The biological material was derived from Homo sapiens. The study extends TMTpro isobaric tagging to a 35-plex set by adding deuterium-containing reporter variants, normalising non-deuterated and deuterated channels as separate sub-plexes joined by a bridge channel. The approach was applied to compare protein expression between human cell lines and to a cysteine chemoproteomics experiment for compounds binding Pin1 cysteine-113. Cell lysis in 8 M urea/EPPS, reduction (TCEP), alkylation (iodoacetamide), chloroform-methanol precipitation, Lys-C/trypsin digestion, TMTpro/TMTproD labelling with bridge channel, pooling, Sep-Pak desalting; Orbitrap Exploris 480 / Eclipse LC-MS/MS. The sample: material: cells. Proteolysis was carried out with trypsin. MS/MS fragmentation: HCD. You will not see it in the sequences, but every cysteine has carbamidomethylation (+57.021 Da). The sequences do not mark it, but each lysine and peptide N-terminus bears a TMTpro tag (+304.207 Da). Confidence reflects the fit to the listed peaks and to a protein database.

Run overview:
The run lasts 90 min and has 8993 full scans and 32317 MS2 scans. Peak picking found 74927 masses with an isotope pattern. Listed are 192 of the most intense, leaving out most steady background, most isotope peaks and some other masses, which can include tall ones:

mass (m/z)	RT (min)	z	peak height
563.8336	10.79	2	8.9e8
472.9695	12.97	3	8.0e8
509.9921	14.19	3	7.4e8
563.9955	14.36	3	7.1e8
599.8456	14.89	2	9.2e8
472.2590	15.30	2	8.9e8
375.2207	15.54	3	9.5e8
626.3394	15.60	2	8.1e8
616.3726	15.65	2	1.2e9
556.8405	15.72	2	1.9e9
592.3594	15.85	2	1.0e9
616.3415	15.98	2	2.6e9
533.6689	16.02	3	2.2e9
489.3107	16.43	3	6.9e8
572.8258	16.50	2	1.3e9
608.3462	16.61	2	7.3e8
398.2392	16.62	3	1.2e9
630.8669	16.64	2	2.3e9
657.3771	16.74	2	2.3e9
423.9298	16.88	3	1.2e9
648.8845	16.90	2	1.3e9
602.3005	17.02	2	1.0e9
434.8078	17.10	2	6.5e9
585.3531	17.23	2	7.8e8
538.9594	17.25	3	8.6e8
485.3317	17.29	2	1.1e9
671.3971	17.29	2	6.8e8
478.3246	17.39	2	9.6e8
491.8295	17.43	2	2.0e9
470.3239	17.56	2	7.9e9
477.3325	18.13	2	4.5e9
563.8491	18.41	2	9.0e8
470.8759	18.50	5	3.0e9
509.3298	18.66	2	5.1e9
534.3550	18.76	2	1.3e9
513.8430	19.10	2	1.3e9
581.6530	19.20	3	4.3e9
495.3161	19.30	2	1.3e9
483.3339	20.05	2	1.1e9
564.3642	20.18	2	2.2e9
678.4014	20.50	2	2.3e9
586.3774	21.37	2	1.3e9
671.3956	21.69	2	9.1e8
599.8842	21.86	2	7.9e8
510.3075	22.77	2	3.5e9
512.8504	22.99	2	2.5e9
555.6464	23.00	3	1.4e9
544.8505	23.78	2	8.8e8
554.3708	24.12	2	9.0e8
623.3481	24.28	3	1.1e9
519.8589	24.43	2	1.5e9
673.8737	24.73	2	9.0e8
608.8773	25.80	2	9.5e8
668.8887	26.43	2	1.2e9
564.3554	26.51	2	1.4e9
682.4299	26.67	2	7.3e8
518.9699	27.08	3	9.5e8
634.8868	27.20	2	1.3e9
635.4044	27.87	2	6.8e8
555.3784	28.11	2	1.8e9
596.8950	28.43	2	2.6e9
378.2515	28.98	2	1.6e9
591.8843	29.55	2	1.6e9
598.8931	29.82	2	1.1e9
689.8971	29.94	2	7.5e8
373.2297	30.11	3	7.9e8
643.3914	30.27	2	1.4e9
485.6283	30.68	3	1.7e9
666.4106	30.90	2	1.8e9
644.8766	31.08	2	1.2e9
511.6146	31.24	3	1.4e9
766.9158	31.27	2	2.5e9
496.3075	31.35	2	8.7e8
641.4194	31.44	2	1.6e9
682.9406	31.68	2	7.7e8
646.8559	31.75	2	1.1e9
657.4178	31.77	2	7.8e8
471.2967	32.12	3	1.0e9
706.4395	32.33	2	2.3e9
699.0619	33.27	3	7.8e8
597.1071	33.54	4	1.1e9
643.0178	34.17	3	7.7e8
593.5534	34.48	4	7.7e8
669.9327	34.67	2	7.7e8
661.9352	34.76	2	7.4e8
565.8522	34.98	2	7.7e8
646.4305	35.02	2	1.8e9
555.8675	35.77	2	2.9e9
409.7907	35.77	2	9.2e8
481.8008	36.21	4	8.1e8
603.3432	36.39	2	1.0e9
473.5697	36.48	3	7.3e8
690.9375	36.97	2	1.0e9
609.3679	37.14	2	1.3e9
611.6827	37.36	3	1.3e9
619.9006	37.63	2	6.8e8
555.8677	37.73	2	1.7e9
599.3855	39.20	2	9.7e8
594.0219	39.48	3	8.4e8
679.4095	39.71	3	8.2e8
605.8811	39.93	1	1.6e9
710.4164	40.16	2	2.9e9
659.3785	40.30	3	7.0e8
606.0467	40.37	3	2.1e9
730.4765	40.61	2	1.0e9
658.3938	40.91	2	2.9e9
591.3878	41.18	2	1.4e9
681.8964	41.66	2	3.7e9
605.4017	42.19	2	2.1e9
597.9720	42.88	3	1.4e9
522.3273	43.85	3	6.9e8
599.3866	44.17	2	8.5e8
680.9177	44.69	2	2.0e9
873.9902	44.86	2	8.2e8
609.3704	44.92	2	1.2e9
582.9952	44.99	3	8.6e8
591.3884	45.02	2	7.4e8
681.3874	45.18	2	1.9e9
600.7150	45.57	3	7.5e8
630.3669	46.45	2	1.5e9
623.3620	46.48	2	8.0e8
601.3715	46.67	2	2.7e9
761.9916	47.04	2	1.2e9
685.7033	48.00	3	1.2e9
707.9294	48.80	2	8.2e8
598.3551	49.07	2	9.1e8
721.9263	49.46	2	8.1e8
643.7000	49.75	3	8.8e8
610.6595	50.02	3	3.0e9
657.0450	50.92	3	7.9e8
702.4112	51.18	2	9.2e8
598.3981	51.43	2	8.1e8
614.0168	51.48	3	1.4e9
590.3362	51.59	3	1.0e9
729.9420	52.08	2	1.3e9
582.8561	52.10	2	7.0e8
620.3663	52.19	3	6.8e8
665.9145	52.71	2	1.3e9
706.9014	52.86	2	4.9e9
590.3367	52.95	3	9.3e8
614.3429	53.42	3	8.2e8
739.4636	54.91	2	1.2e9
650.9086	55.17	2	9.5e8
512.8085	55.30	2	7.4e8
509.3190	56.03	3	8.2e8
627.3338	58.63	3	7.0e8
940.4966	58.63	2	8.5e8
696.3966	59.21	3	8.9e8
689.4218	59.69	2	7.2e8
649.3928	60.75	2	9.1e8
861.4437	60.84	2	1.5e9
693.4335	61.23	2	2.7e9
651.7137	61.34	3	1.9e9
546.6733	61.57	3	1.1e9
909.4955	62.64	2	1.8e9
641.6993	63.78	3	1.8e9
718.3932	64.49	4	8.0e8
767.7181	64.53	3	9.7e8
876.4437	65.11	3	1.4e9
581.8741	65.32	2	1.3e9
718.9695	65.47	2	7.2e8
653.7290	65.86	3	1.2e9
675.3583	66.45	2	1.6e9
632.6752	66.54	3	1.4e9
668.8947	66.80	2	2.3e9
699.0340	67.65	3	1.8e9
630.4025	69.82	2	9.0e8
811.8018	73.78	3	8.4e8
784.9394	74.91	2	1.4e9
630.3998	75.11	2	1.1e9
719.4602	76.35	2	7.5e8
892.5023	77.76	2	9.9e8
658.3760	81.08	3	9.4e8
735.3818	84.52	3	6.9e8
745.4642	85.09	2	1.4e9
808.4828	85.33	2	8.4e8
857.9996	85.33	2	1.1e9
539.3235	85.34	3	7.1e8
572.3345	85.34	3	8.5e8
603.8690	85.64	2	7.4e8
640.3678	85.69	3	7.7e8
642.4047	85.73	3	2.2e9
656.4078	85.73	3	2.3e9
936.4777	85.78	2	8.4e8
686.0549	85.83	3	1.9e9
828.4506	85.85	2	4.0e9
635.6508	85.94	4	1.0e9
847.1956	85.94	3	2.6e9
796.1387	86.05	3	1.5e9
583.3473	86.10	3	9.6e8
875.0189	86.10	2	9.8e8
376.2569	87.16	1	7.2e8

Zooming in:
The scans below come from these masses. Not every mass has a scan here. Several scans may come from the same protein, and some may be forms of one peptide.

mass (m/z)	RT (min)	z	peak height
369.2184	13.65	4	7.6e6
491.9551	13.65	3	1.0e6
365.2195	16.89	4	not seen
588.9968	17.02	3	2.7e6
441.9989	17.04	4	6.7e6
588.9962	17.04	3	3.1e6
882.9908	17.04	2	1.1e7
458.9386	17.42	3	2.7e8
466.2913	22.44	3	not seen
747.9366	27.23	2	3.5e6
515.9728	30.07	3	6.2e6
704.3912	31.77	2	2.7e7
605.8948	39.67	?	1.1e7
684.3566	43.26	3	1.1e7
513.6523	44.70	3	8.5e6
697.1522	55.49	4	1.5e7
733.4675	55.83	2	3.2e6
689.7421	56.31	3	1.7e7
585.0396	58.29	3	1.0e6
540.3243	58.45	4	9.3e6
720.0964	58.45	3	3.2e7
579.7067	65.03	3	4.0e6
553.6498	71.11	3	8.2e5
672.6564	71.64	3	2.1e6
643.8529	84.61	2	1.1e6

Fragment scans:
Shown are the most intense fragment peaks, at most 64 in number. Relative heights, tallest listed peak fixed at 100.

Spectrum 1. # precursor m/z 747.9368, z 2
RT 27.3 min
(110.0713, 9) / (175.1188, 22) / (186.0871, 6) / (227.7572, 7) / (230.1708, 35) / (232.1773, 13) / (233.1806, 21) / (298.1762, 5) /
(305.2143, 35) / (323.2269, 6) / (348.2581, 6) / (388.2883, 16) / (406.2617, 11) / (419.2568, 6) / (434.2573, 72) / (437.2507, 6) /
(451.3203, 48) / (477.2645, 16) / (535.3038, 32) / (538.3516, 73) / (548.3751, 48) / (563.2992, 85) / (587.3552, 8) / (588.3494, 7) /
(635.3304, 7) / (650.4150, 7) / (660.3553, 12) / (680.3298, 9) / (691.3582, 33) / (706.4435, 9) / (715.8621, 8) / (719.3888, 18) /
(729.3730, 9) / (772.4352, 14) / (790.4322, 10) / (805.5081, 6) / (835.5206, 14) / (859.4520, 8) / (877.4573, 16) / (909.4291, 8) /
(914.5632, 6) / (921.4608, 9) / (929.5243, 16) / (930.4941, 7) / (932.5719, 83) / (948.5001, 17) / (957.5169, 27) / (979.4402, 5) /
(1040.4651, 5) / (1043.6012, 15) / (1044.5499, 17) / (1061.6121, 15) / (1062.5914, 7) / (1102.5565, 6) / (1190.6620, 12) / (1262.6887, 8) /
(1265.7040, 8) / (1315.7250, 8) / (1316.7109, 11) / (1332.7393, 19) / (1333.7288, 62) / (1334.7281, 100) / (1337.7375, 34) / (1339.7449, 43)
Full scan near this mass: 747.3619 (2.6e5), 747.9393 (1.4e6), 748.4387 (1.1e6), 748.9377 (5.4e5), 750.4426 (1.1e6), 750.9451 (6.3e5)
Annotated peaks: 451.3203 y1 +K, 538.3516 y2 +S, 835.5206 y5 +SPI, 932.5719 y6 +P, 1061.6121 y7 +E, 434.2573 b1 +E, 563.2992 b2 +E, 660.3553 b3 +P, 957.5169 b6 +SPI, 1044.5499 b7 +S, 914.5632 y6-H2O, 1043.6012 y7-H2O, 729.3730 b4-H2O, 406.2617 a1, 535.3038 a2, 929.5243 a6, 298.1762 SPI internal, 305.2143 whole tag
Peptide: EEPSPISK (probable)
Protein: Myocardin-related transcription factor B (MRTFB, Q9ULH7)

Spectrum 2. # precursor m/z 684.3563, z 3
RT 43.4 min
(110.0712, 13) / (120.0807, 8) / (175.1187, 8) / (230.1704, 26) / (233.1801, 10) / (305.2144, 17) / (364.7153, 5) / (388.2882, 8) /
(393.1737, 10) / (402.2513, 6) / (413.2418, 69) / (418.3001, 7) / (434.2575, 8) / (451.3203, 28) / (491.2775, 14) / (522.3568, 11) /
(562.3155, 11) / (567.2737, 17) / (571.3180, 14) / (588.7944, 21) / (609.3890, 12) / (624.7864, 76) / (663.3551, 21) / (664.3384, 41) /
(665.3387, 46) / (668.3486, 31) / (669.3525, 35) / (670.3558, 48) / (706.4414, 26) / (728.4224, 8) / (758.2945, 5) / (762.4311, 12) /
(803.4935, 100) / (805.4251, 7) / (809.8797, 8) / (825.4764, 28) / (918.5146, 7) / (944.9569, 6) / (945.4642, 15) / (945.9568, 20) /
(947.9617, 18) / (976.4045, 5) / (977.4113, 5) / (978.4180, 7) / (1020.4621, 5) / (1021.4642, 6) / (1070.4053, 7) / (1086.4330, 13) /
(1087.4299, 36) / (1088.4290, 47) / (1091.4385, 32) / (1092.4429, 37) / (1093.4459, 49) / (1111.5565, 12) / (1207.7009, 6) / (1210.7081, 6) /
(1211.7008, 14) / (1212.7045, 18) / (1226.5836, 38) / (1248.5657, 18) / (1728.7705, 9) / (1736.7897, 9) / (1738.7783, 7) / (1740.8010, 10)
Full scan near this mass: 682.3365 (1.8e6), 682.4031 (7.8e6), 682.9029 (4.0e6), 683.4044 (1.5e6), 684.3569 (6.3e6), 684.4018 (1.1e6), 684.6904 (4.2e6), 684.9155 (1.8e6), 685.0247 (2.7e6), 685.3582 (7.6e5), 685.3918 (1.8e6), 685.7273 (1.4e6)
Annotated peaks: 451.3203 y1 +K, 522.3568 y2 +A, 609.3890 y3 +S, 706.4414 y4 +P, 803.4935 y5 +P, 402.2513 y5^2, 918.5146 y6 +D, 491.2775 b2 +GE, 562.3155 b3 +A, 762.4311 b5 +TV, 1248.5657 b9, 120.0807 immonium F, 305.2144 whole tag
Peptide: GEATVSFDDPPSAK and a sodium ion in place of a proton (+21.982 Da), position not fixed by the fragments (probable)
Protein: RNA-binding protein FUS (FUS, P35637) (or a close relative)

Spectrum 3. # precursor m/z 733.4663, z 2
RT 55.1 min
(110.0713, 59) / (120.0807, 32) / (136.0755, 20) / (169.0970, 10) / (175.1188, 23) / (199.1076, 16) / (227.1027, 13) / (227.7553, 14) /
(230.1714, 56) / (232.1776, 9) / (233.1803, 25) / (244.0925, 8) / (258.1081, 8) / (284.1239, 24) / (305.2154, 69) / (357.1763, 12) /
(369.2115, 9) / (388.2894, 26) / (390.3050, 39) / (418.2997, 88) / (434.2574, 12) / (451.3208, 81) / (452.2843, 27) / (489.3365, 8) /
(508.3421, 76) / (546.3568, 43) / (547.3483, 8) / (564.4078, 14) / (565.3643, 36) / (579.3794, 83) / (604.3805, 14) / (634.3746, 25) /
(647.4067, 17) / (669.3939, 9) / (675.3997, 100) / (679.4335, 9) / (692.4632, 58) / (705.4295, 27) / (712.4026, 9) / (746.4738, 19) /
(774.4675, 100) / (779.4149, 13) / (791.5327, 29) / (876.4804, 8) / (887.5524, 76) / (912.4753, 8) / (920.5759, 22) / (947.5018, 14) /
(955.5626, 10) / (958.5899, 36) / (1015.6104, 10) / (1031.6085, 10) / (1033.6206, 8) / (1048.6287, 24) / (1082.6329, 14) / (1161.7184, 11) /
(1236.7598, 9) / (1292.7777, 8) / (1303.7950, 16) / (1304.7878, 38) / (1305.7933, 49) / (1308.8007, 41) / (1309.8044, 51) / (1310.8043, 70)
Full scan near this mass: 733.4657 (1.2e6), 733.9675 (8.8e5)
Annotated peaks: 451.3208 y1 +K, 508.3421 y2 +G, 579.3794 y3 +A, 692.4632 y4 +I, 791.5327 y5 +V, 920.5759 y6 +E, 1048.6287 y7 +Q, 418.2997 b1 +L, 546.3568 b2 +Q, 675.3997 b3 +E, 774.4675 b4 +V, 887.5524 b5 +I, 958.5899 b6 +A, 1015.6104 b7 +G, 1031.6085 y7-NH3, 390.3050 a1, 647.4067 a3, 746.4738 a4, 258.1081 QE internal, 357.1763 QEV internal, 305.2154 whole tag
Peptide: LQEVIAGK (secure)
Protein: Breast cancer metastasis-suppressor 1-like protein (BRMS1L, Q5PSV4)

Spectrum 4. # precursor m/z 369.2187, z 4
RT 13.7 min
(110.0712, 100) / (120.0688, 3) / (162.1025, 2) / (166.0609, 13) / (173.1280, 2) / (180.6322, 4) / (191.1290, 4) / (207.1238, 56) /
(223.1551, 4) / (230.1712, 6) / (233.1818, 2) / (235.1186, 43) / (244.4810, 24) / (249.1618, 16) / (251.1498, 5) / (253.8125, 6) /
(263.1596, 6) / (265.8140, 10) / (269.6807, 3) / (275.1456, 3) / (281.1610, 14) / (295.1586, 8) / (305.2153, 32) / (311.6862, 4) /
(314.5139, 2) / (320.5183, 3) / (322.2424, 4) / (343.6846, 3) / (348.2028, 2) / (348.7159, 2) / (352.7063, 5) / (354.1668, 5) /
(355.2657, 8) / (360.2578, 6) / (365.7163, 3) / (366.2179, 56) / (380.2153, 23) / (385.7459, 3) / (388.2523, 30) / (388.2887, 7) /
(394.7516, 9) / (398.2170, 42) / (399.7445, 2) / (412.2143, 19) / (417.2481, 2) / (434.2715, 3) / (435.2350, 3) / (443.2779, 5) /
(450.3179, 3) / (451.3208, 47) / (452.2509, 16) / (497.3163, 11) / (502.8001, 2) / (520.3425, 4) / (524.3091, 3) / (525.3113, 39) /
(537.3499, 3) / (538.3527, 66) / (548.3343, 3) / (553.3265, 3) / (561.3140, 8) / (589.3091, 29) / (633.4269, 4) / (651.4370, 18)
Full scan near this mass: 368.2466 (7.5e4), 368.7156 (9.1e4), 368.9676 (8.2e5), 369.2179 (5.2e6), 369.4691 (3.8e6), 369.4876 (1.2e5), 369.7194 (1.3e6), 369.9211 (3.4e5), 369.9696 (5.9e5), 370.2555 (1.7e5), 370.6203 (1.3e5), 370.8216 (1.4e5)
Annotated peaks: 451.3208 y1 +K, 538.3527 y2 +S, 269.6807 y2^2, 651.4370 y3 +L, 394.7516 y4^2 +H, 443.2779 y5^2 +P, 452.2509 b1 +M(+15.99), 589.3091 b2 +H, 295.1586 b2^2, 343.6846 b3^2 +P, 412.2143 b4^2 +H, 275.1456 b4^3, 520.3425 y2-H2O, 633.4269 y3-H2O, 385.7459 y4-H2O^2, 434.2715 y5-H2O^2, 502.8001 y6-H2O^2, 525.3113 b2-CH4SO, 561.3140 a2, 348.2028 PHL internal, 435.2350 PHLS internal, 110.0712 immonium H, 305.2153 whole tag
Peptide: M(+15.99)HPHLSK (secure)
Protein: RNA-binding protein with serine-rich domain 1 (RNPS1, Q15287)

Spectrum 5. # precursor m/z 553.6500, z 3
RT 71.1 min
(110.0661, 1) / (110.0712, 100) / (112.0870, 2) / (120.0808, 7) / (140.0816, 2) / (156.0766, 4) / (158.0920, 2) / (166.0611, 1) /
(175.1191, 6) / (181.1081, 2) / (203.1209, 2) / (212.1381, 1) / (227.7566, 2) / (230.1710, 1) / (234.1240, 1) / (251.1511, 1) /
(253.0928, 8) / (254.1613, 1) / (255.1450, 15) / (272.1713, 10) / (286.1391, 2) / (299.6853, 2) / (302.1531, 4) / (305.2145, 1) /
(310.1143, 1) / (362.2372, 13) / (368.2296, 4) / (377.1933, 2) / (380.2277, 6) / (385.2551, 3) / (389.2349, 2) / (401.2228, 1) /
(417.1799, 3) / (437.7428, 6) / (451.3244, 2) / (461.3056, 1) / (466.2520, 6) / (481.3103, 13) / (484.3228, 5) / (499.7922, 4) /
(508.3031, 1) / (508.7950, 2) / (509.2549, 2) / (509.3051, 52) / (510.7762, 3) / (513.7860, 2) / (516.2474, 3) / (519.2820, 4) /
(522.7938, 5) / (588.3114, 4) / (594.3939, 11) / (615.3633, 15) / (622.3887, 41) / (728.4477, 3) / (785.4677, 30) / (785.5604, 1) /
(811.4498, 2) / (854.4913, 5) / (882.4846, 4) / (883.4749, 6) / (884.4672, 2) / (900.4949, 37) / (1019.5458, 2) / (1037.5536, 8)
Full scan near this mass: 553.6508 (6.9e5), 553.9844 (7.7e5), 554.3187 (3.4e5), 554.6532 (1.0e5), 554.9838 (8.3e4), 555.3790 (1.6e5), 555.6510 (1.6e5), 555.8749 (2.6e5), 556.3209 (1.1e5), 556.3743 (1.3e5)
Annotated peaks: 175.1191 y1 +R, 272.1713 y2 +P, 385.2551 y3 +L, 484.3228 y4 +V, 615.3633 y5 +M, 728.4477 y6 +I, 785.4677 y7 +G, 900.4949 y8 +N(+0.98), 1037.5536 y9 +H, 519.2820 y9^2, 362.2372 b1 +G, 509.3051 b2 +F, 622.3887 b3 +I, 380.2277 b4^2 +H, 437.7428 b5^2 +N(+0.98), 466.2520 b6^2 +G, 522.7938 b7^2 +I, 588.3114 b8^2 +M, 158.0920 y1-NH3, 254.1613 y2-H2O, 255.1450 y2-NH3, 368.2296 y3-NH3, 883.4749 y8-NH3, 513.7860 b7-H2O^2, 481.3103 a2, 594.3939 a3, 251.1511 IH internal, 253.0928 HN(+0.98) internal, 286.1391 N(+0.98)GI internal, 302.1531 GIM internal, 310.1143 HN(+0.98)G internal, 401.2228 GIMV internal, 417.1799 N(+0.98)GIM internal, 110.0712 immonium H, 112.0870 immonium R-NH3, 120.0808 immonium F, 305.2145 whole tag
Peptide: GFIHN(+0.98)GIMVLPR (secure)
Protein: Bifunctional heparan sulfate N-deacetylase/N-sulfotransferase 1 (NDST1, P52848) (or a close relative)

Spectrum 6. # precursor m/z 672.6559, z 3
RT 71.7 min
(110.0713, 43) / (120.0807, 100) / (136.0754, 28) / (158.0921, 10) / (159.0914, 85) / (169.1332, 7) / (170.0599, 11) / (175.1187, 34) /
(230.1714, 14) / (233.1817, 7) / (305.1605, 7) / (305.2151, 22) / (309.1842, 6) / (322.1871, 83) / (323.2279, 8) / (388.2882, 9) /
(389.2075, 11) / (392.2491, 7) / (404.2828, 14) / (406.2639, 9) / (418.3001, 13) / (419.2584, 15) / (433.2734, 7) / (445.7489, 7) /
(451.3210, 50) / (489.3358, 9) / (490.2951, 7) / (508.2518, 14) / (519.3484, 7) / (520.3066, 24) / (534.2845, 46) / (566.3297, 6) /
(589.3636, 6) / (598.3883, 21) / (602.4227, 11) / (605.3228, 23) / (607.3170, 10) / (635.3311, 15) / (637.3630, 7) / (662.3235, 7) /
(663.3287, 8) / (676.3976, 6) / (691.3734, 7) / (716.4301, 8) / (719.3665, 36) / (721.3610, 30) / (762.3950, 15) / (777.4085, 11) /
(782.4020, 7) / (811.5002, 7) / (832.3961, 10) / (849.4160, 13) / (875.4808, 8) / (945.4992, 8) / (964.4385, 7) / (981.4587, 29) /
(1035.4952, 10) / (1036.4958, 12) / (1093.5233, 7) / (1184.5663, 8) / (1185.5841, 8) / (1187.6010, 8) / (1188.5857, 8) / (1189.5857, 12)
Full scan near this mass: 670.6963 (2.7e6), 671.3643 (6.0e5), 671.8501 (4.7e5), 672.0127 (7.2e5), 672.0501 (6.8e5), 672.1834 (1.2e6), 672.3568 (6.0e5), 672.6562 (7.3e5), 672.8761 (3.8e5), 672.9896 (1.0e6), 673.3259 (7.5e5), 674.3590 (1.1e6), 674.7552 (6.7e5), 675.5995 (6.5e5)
Annotated peaks: 175.1187 y1 +R, 322.1871 y2 +F, 508.2518 y4 +AD, 607.3170 y5 +V, 721.3610 y6 +N, 849.4160 y7 +Q, 1035.4952 y8 +W, 419.2584 b1 +N, 534.2845 b2 +D, 605.3228 b3 +A, 719.3665 b4 +N, 981.4587 b6 +FD, 158.0921 y1-NH3, 305.1605 y2-NH3, 832.3961 y7-NH3, 964.4385 b6-NH3, 691.3734 a4, 120.0807 immonium F, 159.0914 immonium W, 305.2151 whole tag, 1036.4958 y8 iso1
Peptide: NDANFDWQNVADFR (secure)
Protein: Myb/SANT-like DNA-binding domain-containing protein 4 (MSANTD4, Q8NCY6)

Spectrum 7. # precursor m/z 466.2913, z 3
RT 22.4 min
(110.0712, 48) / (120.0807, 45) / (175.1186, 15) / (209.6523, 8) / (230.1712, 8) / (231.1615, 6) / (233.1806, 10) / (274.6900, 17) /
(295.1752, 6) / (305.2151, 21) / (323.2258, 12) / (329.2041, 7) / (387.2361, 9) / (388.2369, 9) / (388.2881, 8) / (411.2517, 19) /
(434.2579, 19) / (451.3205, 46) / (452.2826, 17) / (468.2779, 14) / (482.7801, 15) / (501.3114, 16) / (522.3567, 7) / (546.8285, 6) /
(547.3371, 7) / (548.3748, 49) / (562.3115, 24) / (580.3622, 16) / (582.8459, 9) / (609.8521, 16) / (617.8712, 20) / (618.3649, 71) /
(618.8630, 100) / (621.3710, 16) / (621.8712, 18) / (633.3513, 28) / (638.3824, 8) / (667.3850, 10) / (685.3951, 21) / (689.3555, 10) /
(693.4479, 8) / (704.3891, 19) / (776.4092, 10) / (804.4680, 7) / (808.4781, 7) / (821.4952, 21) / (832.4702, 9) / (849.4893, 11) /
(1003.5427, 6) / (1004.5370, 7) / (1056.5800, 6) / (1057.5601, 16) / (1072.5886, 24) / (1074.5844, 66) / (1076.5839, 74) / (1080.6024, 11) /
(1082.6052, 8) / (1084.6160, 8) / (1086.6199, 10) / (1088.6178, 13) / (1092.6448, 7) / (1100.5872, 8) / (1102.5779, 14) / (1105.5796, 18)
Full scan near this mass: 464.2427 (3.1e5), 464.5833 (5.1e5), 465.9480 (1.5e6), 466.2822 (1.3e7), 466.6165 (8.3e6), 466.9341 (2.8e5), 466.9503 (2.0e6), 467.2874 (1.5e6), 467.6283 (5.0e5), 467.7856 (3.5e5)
Annotated peaks: 451.3205 y1 +K, 548.3748 y2 +P, 274.6900 y2^2, 231.1615 b1^2 +R, 849.4893 b5, 501.3114 b2-NH3, 685.3951 b4-NH3, 832.4702 b5-NH3, 821.4952 a5, 120.0807 immonium F, 305.2151 whole tag
Peptide: RGPSFPK (probable)
Protein: Inactive tyrosine-protein kinase PRAG1 (PRAG1, Q86YV5)

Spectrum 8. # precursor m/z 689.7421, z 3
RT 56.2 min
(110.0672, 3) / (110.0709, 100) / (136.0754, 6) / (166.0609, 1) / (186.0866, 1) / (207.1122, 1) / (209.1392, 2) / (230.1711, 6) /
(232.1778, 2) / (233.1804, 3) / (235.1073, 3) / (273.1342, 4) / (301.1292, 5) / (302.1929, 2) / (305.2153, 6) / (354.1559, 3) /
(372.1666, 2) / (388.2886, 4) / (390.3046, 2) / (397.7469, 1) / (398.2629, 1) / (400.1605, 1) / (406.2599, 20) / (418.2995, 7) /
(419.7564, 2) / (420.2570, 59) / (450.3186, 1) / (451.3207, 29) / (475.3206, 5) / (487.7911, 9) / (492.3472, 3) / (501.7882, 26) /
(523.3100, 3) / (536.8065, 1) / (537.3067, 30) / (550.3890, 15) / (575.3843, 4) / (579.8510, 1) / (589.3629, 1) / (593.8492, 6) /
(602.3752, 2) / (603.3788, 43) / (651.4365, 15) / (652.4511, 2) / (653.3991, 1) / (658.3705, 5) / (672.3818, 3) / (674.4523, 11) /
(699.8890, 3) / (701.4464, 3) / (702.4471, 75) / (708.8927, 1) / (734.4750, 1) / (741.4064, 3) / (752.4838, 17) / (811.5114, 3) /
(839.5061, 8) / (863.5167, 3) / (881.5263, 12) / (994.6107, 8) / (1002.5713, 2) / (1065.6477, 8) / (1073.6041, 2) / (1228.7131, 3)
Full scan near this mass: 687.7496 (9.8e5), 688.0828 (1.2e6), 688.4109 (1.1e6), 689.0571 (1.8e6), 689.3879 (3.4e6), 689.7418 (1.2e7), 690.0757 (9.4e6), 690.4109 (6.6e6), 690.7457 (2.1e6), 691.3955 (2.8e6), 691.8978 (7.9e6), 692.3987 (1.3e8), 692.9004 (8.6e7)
Annotated peaks: 451.3207 y1 +K, 550.3890 y2 +V, 651.4365 y3 +T, 752.4838 y4 +T, 881.5263 y5 +E, 994.6107 y6 +L, 1065.6477 y7 +A, 1228.7131 y8 +Y, 418.2995 b1 +I, 475.3206 b2 +G, 603.3788 b3 +Q, 702.4471 b4 +V, 839.5061 b5 +H, 420.2570 b5^2, 1002.5713 b6 +Y, 501.7882 b6^2, 1073.6041 b7 +A, 537.3067 b7^2, 593.8492 b8^2 +L, 658.3705 b9^2 +E, 708.8927 b10^2 +T, 734.4750 y4-H2O, 863.5167 y5-H2O, 699.8890 b10-H2O^2, 390.3046 a1, 575.3843 a3, 674.4523 a4, 811.5114 a5, 186.0866 GQ internal, 207.1122 YA-CO internal, 235.1073 YA internal, 273.1342 HY-CO internal, 301.1292 HY internal, 372.1666 HYA internal, 110.0709 immonium H, 136.0754 immonium Y, 305.2153 whole tag
Peptide: IGQVHYALETTVK (secure)
Protein: Leucyl-cystinyl aminopeptidase (LNPEP, Q9UIQ6)

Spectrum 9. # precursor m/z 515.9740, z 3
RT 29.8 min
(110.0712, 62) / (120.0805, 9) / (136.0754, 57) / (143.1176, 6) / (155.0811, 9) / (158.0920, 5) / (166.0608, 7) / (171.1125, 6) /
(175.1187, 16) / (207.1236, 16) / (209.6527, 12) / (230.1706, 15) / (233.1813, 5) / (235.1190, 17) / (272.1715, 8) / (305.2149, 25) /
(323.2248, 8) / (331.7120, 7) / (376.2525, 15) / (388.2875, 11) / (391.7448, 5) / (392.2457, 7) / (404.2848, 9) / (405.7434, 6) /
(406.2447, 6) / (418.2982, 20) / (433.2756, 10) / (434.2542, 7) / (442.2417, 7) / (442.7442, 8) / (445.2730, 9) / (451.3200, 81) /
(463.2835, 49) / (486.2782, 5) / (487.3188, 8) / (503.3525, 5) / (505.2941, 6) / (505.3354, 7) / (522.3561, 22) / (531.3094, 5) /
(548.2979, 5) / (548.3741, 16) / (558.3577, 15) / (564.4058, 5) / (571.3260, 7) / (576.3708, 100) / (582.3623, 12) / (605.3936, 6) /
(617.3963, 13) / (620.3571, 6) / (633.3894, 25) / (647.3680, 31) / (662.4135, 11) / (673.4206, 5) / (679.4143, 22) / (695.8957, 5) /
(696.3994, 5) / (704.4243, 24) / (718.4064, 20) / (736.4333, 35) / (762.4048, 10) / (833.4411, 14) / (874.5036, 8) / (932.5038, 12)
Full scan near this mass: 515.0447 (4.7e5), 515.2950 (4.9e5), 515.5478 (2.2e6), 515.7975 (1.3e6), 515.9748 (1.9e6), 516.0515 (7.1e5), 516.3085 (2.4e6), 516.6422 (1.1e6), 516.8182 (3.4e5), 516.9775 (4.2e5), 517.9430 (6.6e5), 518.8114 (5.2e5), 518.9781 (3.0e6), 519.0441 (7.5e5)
Annotated peaks: 451.3200 y1 +K, 582.3623 y2 +M, 679.4143 y3 +P, 736.4333 y4 +G, 376.2525 b1 +A, 463.2835 b2 +S, 576.3708 b3 +L, 673.4206 b4 +P, 405.7434 b5^2 +H, 434.2542 b6^2 +G, 548.2979 b8^2 +PM, 445.2730 b2-H2O, 558.3577 b3-H2O, 548.3741 a3, 155.0811 GP internal, 207.1236 PH-CO internal, 235.1190 PH internal, 110.0712 immonium H, 305.2149 whole tag
Peptide: ASLPHGPMK (secure)
Protein: Hyccin (HYCC1, Q9BYI3)

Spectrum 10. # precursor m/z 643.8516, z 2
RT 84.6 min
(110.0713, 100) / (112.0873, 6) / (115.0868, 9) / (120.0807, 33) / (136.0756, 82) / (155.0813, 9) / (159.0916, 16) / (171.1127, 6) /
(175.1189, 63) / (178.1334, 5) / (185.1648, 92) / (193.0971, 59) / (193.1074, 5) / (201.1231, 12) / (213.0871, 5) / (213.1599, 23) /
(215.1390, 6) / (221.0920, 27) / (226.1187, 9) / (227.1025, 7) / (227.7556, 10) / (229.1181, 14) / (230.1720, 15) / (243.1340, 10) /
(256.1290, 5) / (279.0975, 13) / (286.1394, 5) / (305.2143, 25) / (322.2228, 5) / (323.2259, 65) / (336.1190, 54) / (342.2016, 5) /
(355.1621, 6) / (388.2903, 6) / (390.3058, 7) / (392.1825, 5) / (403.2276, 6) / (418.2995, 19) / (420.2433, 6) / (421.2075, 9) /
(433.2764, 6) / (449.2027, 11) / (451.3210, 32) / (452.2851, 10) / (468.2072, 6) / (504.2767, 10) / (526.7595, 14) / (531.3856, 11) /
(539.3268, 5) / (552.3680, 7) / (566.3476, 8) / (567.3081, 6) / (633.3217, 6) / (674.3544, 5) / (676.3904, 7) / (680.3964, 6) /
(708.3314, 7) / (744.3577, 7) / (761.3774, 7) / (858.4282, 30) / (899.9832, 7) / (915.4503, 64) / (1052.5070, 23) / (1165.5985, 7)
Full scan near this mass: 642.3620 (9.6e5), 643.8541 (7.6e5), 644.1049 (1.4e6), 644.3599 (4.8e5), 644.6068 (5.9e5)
Annotated peaks: -
Peptide: unassigned

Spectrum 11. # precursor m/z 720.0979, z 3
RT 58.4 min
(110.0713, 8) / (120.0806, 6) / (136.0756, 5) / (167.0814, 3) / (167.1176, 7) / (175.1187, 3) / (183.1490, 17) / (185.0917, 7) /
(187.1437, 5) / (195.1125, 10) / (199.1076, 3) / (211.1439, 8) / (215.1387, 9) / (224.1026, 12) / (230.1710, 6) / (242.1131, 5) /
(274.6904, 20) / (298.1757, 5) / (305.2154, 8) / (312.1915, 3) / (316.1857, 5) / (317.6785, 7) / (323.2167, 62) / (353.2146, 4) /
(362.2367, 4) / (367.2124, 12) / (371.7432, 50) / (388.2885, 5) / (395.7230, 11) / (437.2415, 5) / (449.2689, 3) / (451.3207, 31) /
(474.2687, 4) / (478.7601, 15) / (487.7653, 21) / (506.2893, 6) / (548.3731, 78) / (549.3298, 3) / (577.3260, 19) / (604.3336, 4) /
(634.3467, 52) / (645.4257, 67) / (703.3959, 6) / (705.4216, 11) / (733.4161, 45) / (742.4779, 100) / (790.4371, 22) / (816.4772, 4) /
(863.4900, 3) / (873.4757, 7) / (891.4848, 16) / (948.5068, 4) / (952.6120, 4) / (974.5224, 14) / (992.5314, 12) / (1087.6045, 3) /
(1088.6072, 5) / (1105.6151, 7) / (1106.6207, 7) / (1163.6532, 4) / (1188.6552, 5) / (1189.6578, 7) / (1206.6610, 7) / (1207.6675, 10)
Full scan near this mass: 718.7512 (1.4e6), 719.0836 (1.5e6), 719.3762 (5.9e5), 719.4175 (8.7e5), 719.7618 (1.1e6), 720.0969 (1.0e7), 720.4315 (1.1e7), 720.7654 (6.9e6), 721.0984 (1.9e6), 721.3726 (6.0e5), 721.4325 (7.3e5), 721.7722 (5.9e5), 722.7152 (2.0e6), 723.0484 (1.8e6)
Annotated peaks: 451.3207 y1 +K, 548.3731 y2 +P, 274.6904 y2^2, 645.4257 y3 +P, 323.2167 y3^2, 742.4779 y4 +P, 371.7432 y4^2, 952.6120 y6 +PL, 362.2367 b1 +G, 449.2689 b2 +S, 506.2893 b3 +G, 577.3260 b4 +A, 634.3467 b5 +G, 733.4161 b6 +V, 790.4371 b7 +G, 891.4848 b8 +T, 992.5314 b9 +T, 1105.6151 b10 +L, 1206.6610 b11 +T, 873.4757 b8-H2O, 974.5224 b9-H2O, 1087.6045 b10-H2O, 1188.6552 b11-H2O, 549.3298 a4, 705.4216 a6, 863.4900 a8, 167.1176 PP-CO internal, 183.1490 PL-CO internal, 187.1437 TL-CO internal, 195.1125 PP internal, 199.1076 TP internal, 211.1439 PL internal, 215.1387 TL internal, 298.1757 TTL-H2O internal, 312.1915 LTP internal, 316.1857 TTL internal, 305.2154 whole tag, 1106.6207 b10 iso1, 1189.6578 b11-H2O iso1, 1207.6675 b11 iso1
Peptide: GSGAGVGTTLTPLPPPK (secure)
Protein: INO80 complex subunit E (INO80E, Q8NBZ0)

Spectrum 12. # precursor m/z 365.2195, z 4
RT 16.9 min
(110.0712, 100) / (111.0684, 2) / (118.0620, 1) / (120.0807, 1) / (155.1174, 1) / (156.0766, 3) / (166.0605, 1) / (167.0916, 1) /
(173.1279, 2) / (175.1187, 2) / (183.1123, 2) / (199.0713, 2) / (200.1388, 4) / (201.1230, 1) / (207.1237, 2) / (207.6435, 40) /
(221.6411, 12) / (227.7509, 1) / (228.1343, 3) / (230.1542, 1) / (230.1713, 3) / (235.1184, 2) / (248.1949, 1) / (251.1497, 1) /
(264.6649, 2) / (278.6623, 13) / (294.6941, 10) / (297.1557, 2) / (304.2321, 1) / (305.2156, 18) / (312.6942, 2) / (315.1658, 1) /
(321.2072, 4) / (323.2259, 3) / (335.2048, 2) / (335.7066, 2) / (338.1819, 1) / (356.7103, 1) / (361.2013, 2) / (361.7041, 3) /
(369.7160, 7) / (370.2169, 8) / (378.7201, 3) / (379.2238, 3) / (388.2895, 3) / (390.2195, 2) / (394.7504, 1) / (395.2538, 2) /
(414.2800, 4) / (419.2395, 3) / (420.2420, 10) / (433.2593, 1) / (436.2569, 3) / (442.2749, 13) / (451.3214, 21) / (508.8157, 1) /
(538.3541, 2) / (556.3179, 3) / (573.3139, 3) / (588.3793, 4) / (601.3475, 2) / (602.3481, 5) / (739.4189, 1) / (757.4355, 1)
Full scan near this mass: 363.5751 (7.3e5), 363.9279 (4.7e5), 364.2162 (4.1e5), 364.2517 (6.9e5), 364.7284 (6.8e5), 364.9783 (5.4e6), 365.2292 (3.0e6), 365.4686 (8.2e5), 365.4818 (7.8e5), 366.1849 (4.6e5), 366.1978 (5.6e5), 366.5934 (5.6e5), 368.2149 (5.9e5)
Compared with scan 4, the neutral mass is about 16.00 Da lighter. The peaks in common include that scan's y1, y2 and y4^2. Moved by the same mass: scan 4's b1 to 436.2569, b2 to 573.3139.
Annotated peaks: 451.3214 y1 +K, 538.3541 y2 +S, 394.7504 y4^2 +HL, 436.2569 b1 +M, 573.3139 b2 +H, 338.1819 HLS internal, 110.0712 immonium H, 305.2156 whole tag
Peptide: MHPHLSK (probable)
Protein: RNA-binding protein with serine-rich domain 1 (RNPS1, Q15287)

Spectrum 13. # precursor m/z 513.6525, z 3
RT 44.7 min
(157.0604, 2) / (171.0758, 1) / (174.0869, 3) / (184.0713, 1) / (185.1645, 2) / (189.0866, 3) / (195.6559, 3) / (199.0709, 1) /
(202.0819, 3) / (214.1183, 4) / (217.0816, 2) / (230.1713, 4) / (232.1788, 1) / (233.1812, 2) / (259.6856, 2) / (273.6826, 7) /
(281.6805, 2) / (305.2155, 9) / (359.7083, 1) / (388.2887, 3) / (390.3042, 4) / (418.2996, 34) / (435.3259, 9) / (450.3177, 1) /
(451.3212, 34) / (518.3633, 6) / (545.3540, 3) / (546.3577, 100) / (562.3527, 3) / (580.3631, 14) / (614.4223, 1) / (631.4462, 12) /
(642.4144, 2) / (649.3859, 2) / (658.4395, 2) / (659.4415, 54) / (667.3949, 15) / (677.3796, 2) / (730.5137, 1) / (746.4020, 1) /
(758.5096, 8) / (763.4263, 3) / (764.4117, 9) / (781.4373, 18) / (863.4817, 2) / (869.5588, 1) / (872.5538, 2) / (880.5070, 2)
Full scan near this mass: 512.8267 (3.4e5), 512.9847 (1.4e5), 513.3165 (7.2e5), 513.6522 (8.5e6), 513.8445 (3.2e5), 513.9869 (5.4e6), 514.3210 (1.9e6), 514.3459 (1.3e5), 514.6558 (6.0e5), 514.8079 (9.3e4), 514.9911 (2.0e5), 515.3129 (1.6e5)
Annotated peaks: 451.3212 y1 +K, 580.3631 y2 +E, 667.3949 y3 +S, 781.4373 y4 +N, 880.5070 y5 +V, 418.2996 b1 +L, 546.3577 b2 +Q, 659.4415 b3 +I, 758.5096 b4 +V, 872.5538 b5 +N, 562.3527 y2-H2O, 281.6805 y2-H2O^2, 649.3859 y3-H2O, 763.4263 y4-H2O, 764.4117 y4-NH3, 863.4817 y5-NH3, 642.4144 b3-NH3, 390.3042 a1, 518.3633 a2, 631.4462 a3, 730.5137 a4, 174.0869 NS-CO internal, 184.0713 NS-H2O internal, 189.0866 SE-CO internal, 199.0709 SE-H2O internal, 202.0819 NS internal, 214.1183 VN internal, 217.0816 SE internal, 305.2155 whole tag
Peptide: LQIVNSEK (secure)
Protein: Myb/SANT-like DNA-binding domain-containing protein 4 (MSANTD4, Q8NCY6)

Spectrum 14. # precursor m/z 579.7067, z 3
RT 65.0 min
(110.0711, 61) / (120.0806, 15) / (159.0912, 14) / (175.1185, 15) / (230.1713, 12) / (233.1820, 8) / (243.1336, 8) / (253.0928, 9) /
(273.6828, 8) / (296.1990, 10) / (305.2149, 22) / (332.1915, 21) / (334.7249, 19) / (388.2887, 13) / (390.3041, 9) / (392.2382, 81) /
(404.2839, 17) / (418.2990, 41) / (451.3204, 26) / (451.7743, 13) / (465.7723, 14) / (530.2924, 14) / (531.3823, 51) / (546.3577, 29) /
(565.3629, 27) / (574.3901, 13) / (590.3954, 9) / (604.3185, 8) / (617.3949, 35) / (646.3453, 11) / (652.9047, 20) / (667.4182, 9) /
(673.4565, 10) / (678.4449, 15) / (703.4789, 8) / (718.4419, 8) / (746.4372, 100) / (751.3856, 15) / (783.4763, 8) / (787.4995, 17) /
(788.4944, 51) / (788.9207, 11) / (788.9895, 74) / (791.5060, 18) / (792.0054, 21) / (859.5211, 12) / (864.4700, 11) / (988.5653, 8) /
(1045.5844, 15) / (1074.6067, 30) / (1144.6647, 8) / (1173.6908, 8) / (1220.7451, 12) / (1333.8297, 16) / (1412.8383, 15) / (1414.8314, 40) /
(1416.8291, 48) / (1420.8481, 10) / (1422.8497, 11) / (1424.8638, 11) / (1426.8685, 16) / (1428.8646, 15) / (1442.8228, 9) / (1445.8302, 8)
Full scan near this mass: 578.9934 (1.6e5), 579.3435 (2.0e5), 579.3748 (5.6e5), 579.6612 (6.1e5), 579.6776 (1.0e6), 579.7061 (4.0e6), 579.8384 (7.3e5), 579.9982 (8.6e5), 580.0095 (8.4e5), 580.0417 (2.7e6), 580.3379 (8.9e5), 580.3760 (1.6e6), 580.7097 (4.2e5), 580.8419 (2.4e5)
Annotated peaks: 451.3204 y1 +K, 1220.7451 y8, 1333.8297 y9 +L, 667.4182 y9^2, 404.2839 b1 +V, 574.3901 b3 +LG, 673.4565 b4 +V, 787.4995 b5 +N, 590.3954 y2-NH3, 703.4789 y3-NH3, 305.2149 whole tag
Peptide: VLGVNVMLRK (probable)
Protein: Cellular retinoic acid-binding protein 2 (CRABP2, P29373)
Further peaks fit a co-eluting peptide: SRDPIIFSVGWR, 3+, precursor 579.66. Ions: 175.1185 y1, 604.3185 y5, 751.3856 y6, 864.4700 y7, 1074.6067 y9

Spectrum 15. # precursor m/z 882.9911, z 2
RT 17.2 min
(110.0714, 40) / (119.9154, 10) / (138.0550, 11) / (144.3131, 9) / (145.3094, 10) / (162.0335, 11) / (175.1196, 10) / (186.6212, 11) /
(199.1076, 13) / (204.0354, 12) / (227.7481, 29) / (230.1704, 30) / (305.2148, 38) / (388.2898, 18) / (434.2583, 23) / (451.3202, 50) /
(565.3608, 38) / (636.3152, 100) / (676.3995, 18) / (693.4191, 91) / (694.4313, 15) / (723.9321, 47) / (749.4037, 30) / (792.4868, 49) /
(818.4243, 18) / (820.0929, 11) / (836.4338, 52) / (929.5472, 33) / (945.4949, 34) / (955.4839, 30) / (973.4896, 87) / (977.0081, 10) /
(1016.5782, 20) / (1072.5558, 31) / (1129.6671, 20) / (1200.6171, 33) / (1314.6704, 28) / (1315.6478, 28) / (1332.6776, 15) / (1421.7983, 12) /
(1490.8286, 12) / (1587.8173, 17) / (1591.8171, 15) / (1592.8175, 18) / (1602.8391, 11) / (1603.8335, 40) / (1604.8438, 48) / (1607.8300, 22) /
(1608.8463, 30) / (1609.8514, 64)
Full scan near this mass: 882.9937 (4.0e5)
Annotated peaks: 451.3202 y1 +K, 565.3608 y2 +N, 693.4191 y3 +Q, 792.4868 y4 +V, 929.5472 y5 +H, 1016.5782 y6 +S, 1129.6671 y7 +L, 434.2583 b1 +E, 636.3152 b3 +SD, 749.4037 b4 +L, 836.4338 b5 +S, 973.4896 b6 +H, 1072.5558 b7 +V, 1200.6171 b8 +Q, 1314.6704 b9 +N, 676.3995 y3-NH3, 818.4243 b5-H2O, 955.4839 b6-H2O, 945.4949 a6, 110.0714 immonium H, 305.2148 whole tag
Peptide: ESDLSHVQNK (secure)
Protein: Heterogeneous nuclear ribonucleoprotein R (HNRNPR, O43390)

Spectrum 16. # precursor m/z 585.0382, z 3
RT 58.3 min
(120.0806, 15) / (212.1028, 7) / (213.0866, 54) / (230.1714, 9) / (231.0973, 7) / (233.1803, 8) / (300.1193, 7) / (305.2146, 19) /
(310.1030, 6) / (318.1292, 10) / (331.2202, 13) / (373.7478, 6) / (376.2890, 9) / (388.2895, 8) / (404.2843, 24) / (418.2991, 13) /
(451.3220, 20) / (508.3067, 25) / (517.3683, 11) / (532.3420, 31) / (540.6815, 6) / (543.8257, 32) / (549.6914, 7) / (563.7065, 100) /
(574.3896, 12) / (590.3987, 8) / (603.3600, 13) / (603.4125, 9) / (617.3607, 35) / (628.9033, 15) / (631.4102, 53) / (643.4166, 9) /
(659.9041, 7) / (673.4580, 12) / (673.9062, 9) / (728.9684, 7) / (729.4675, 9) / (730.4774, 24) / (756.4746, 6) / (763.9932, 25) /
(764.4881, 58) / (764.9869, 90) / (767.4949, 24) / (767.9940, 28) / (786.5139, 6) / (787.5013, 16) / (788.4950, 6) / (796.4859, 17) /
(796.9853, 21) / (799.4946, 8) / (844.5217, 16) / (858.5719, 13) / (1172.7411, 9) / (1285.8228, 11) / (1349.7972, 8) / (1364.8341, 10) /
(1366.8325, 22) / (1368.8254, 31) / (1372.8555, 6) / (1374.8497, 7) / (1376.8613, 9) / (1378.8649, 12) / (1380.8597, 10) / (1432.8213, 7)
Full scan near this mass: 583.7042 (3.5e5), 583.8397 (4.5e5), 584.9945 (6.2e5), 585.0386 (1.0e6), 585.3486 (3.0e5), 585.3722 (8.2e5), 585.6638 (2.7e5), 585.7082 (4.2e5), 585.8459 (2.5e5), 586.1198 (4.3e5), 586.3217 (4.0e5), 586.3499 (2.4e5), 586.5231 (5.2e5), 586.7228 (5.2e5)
Relative to scan 14, this peptide measures about 15.99 Da heavier. Shared peaks include that scan's b1, b3, b4, b5 and y1.
Annotated peaks: 451.3220 y1 +K, 404.2843 b1 +V, 517.3683 b2 +L, 574.3896 b3 +G, 673.4580 b4 +V, 787.5013 b5 +N, 590.3987 y2-NH3, 1172.7411 y8-CH4SO, 1285.8228 y9-CH4SO, 376.2890 a1, 563.7065 prec-CH4SO^3, 305.2146 whole tag
Peptide: VLGVNVM(+15.99)LRK (probable)
Protein: Cellular retinoic acid-binding protein 2 (CRABP2, P29373)

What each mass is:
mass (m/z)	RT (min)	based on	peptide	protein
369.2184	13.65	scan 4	M(+15.99)HPHLSK	RNPS1
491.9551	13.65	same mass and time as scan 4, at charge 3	M(+15.99)HPHLSK	RNPS1
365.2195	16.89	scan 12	MHPHLSK	RNPS1
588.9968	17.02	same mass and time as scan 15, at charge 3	ESDLSHVQNK	HNRNPR
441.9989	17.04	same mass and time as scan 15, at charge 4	ESDLSHVQNK	HNRNPR
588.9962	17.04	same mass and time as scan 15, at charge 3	ESDLSHVQNK	HNRNPR
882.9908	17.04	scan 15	ESDLSHVQNK	HNRNPR
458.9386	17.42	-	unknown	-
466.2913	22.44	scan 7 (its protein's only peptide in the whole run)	RGPSFPK	PRAG1 (rests on one peptide)
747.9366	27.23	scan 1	EEPSPISK	MRTFB
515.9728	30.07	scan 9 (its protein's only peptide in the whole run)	ASLPHGPMK	HYCC1 (rests on one peptide)
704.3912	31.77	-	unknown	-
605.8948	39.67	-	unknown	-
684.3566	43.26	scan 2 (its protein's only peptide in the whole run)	GEATVSFDDPPSAK and a sodium ion in place of a proton (+21.982 Da), position not fixed by the fragments	FUS (or a close relative) (rests on one peptide)
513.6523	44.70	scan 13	LQIVNSEK	MSANTD4
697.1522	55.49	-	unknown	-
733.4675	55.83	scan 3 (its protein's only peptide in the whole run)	LQEVIAGK	BRMS1L (rests on one peptide)
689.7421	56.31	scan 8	IGQVHYALETTVK	LNPEP
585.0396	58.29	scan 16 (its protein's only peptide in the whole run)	VLGVNVM(+15.99)LRK	CRABP2 (rests on one peptide)
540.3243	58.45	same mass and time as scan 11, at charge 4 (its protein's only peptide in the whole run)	GSGAGVGTTLTPLPPPK	INO80E (rests on one peptide)
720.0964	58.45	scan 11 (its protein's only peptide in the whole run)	GSGAGVGTTLTPLPPPK	INO80E (rests on one peptide)
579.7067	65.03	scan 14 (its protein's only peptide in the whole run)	VLGVNVMLRK	CRABP2 (rests on one peptide)
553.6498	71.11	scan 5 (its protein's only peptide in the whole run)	GFIHN(+0.98)GIMVLPR	NDST1 (or a close relative) (rests on one peptide)
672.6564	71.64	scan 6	NDANFDWQNVADFR	MSANTD4
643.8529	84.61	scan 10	unknown	-

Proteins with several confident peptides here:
- Scans 6 and 13: 2 peptides of Myb/SANT-like DNA-binding domain-containing protein 4 (MSANTD4, Q8NCY6). These scans cover residues 119-132 and 266-273 of its 345 residues.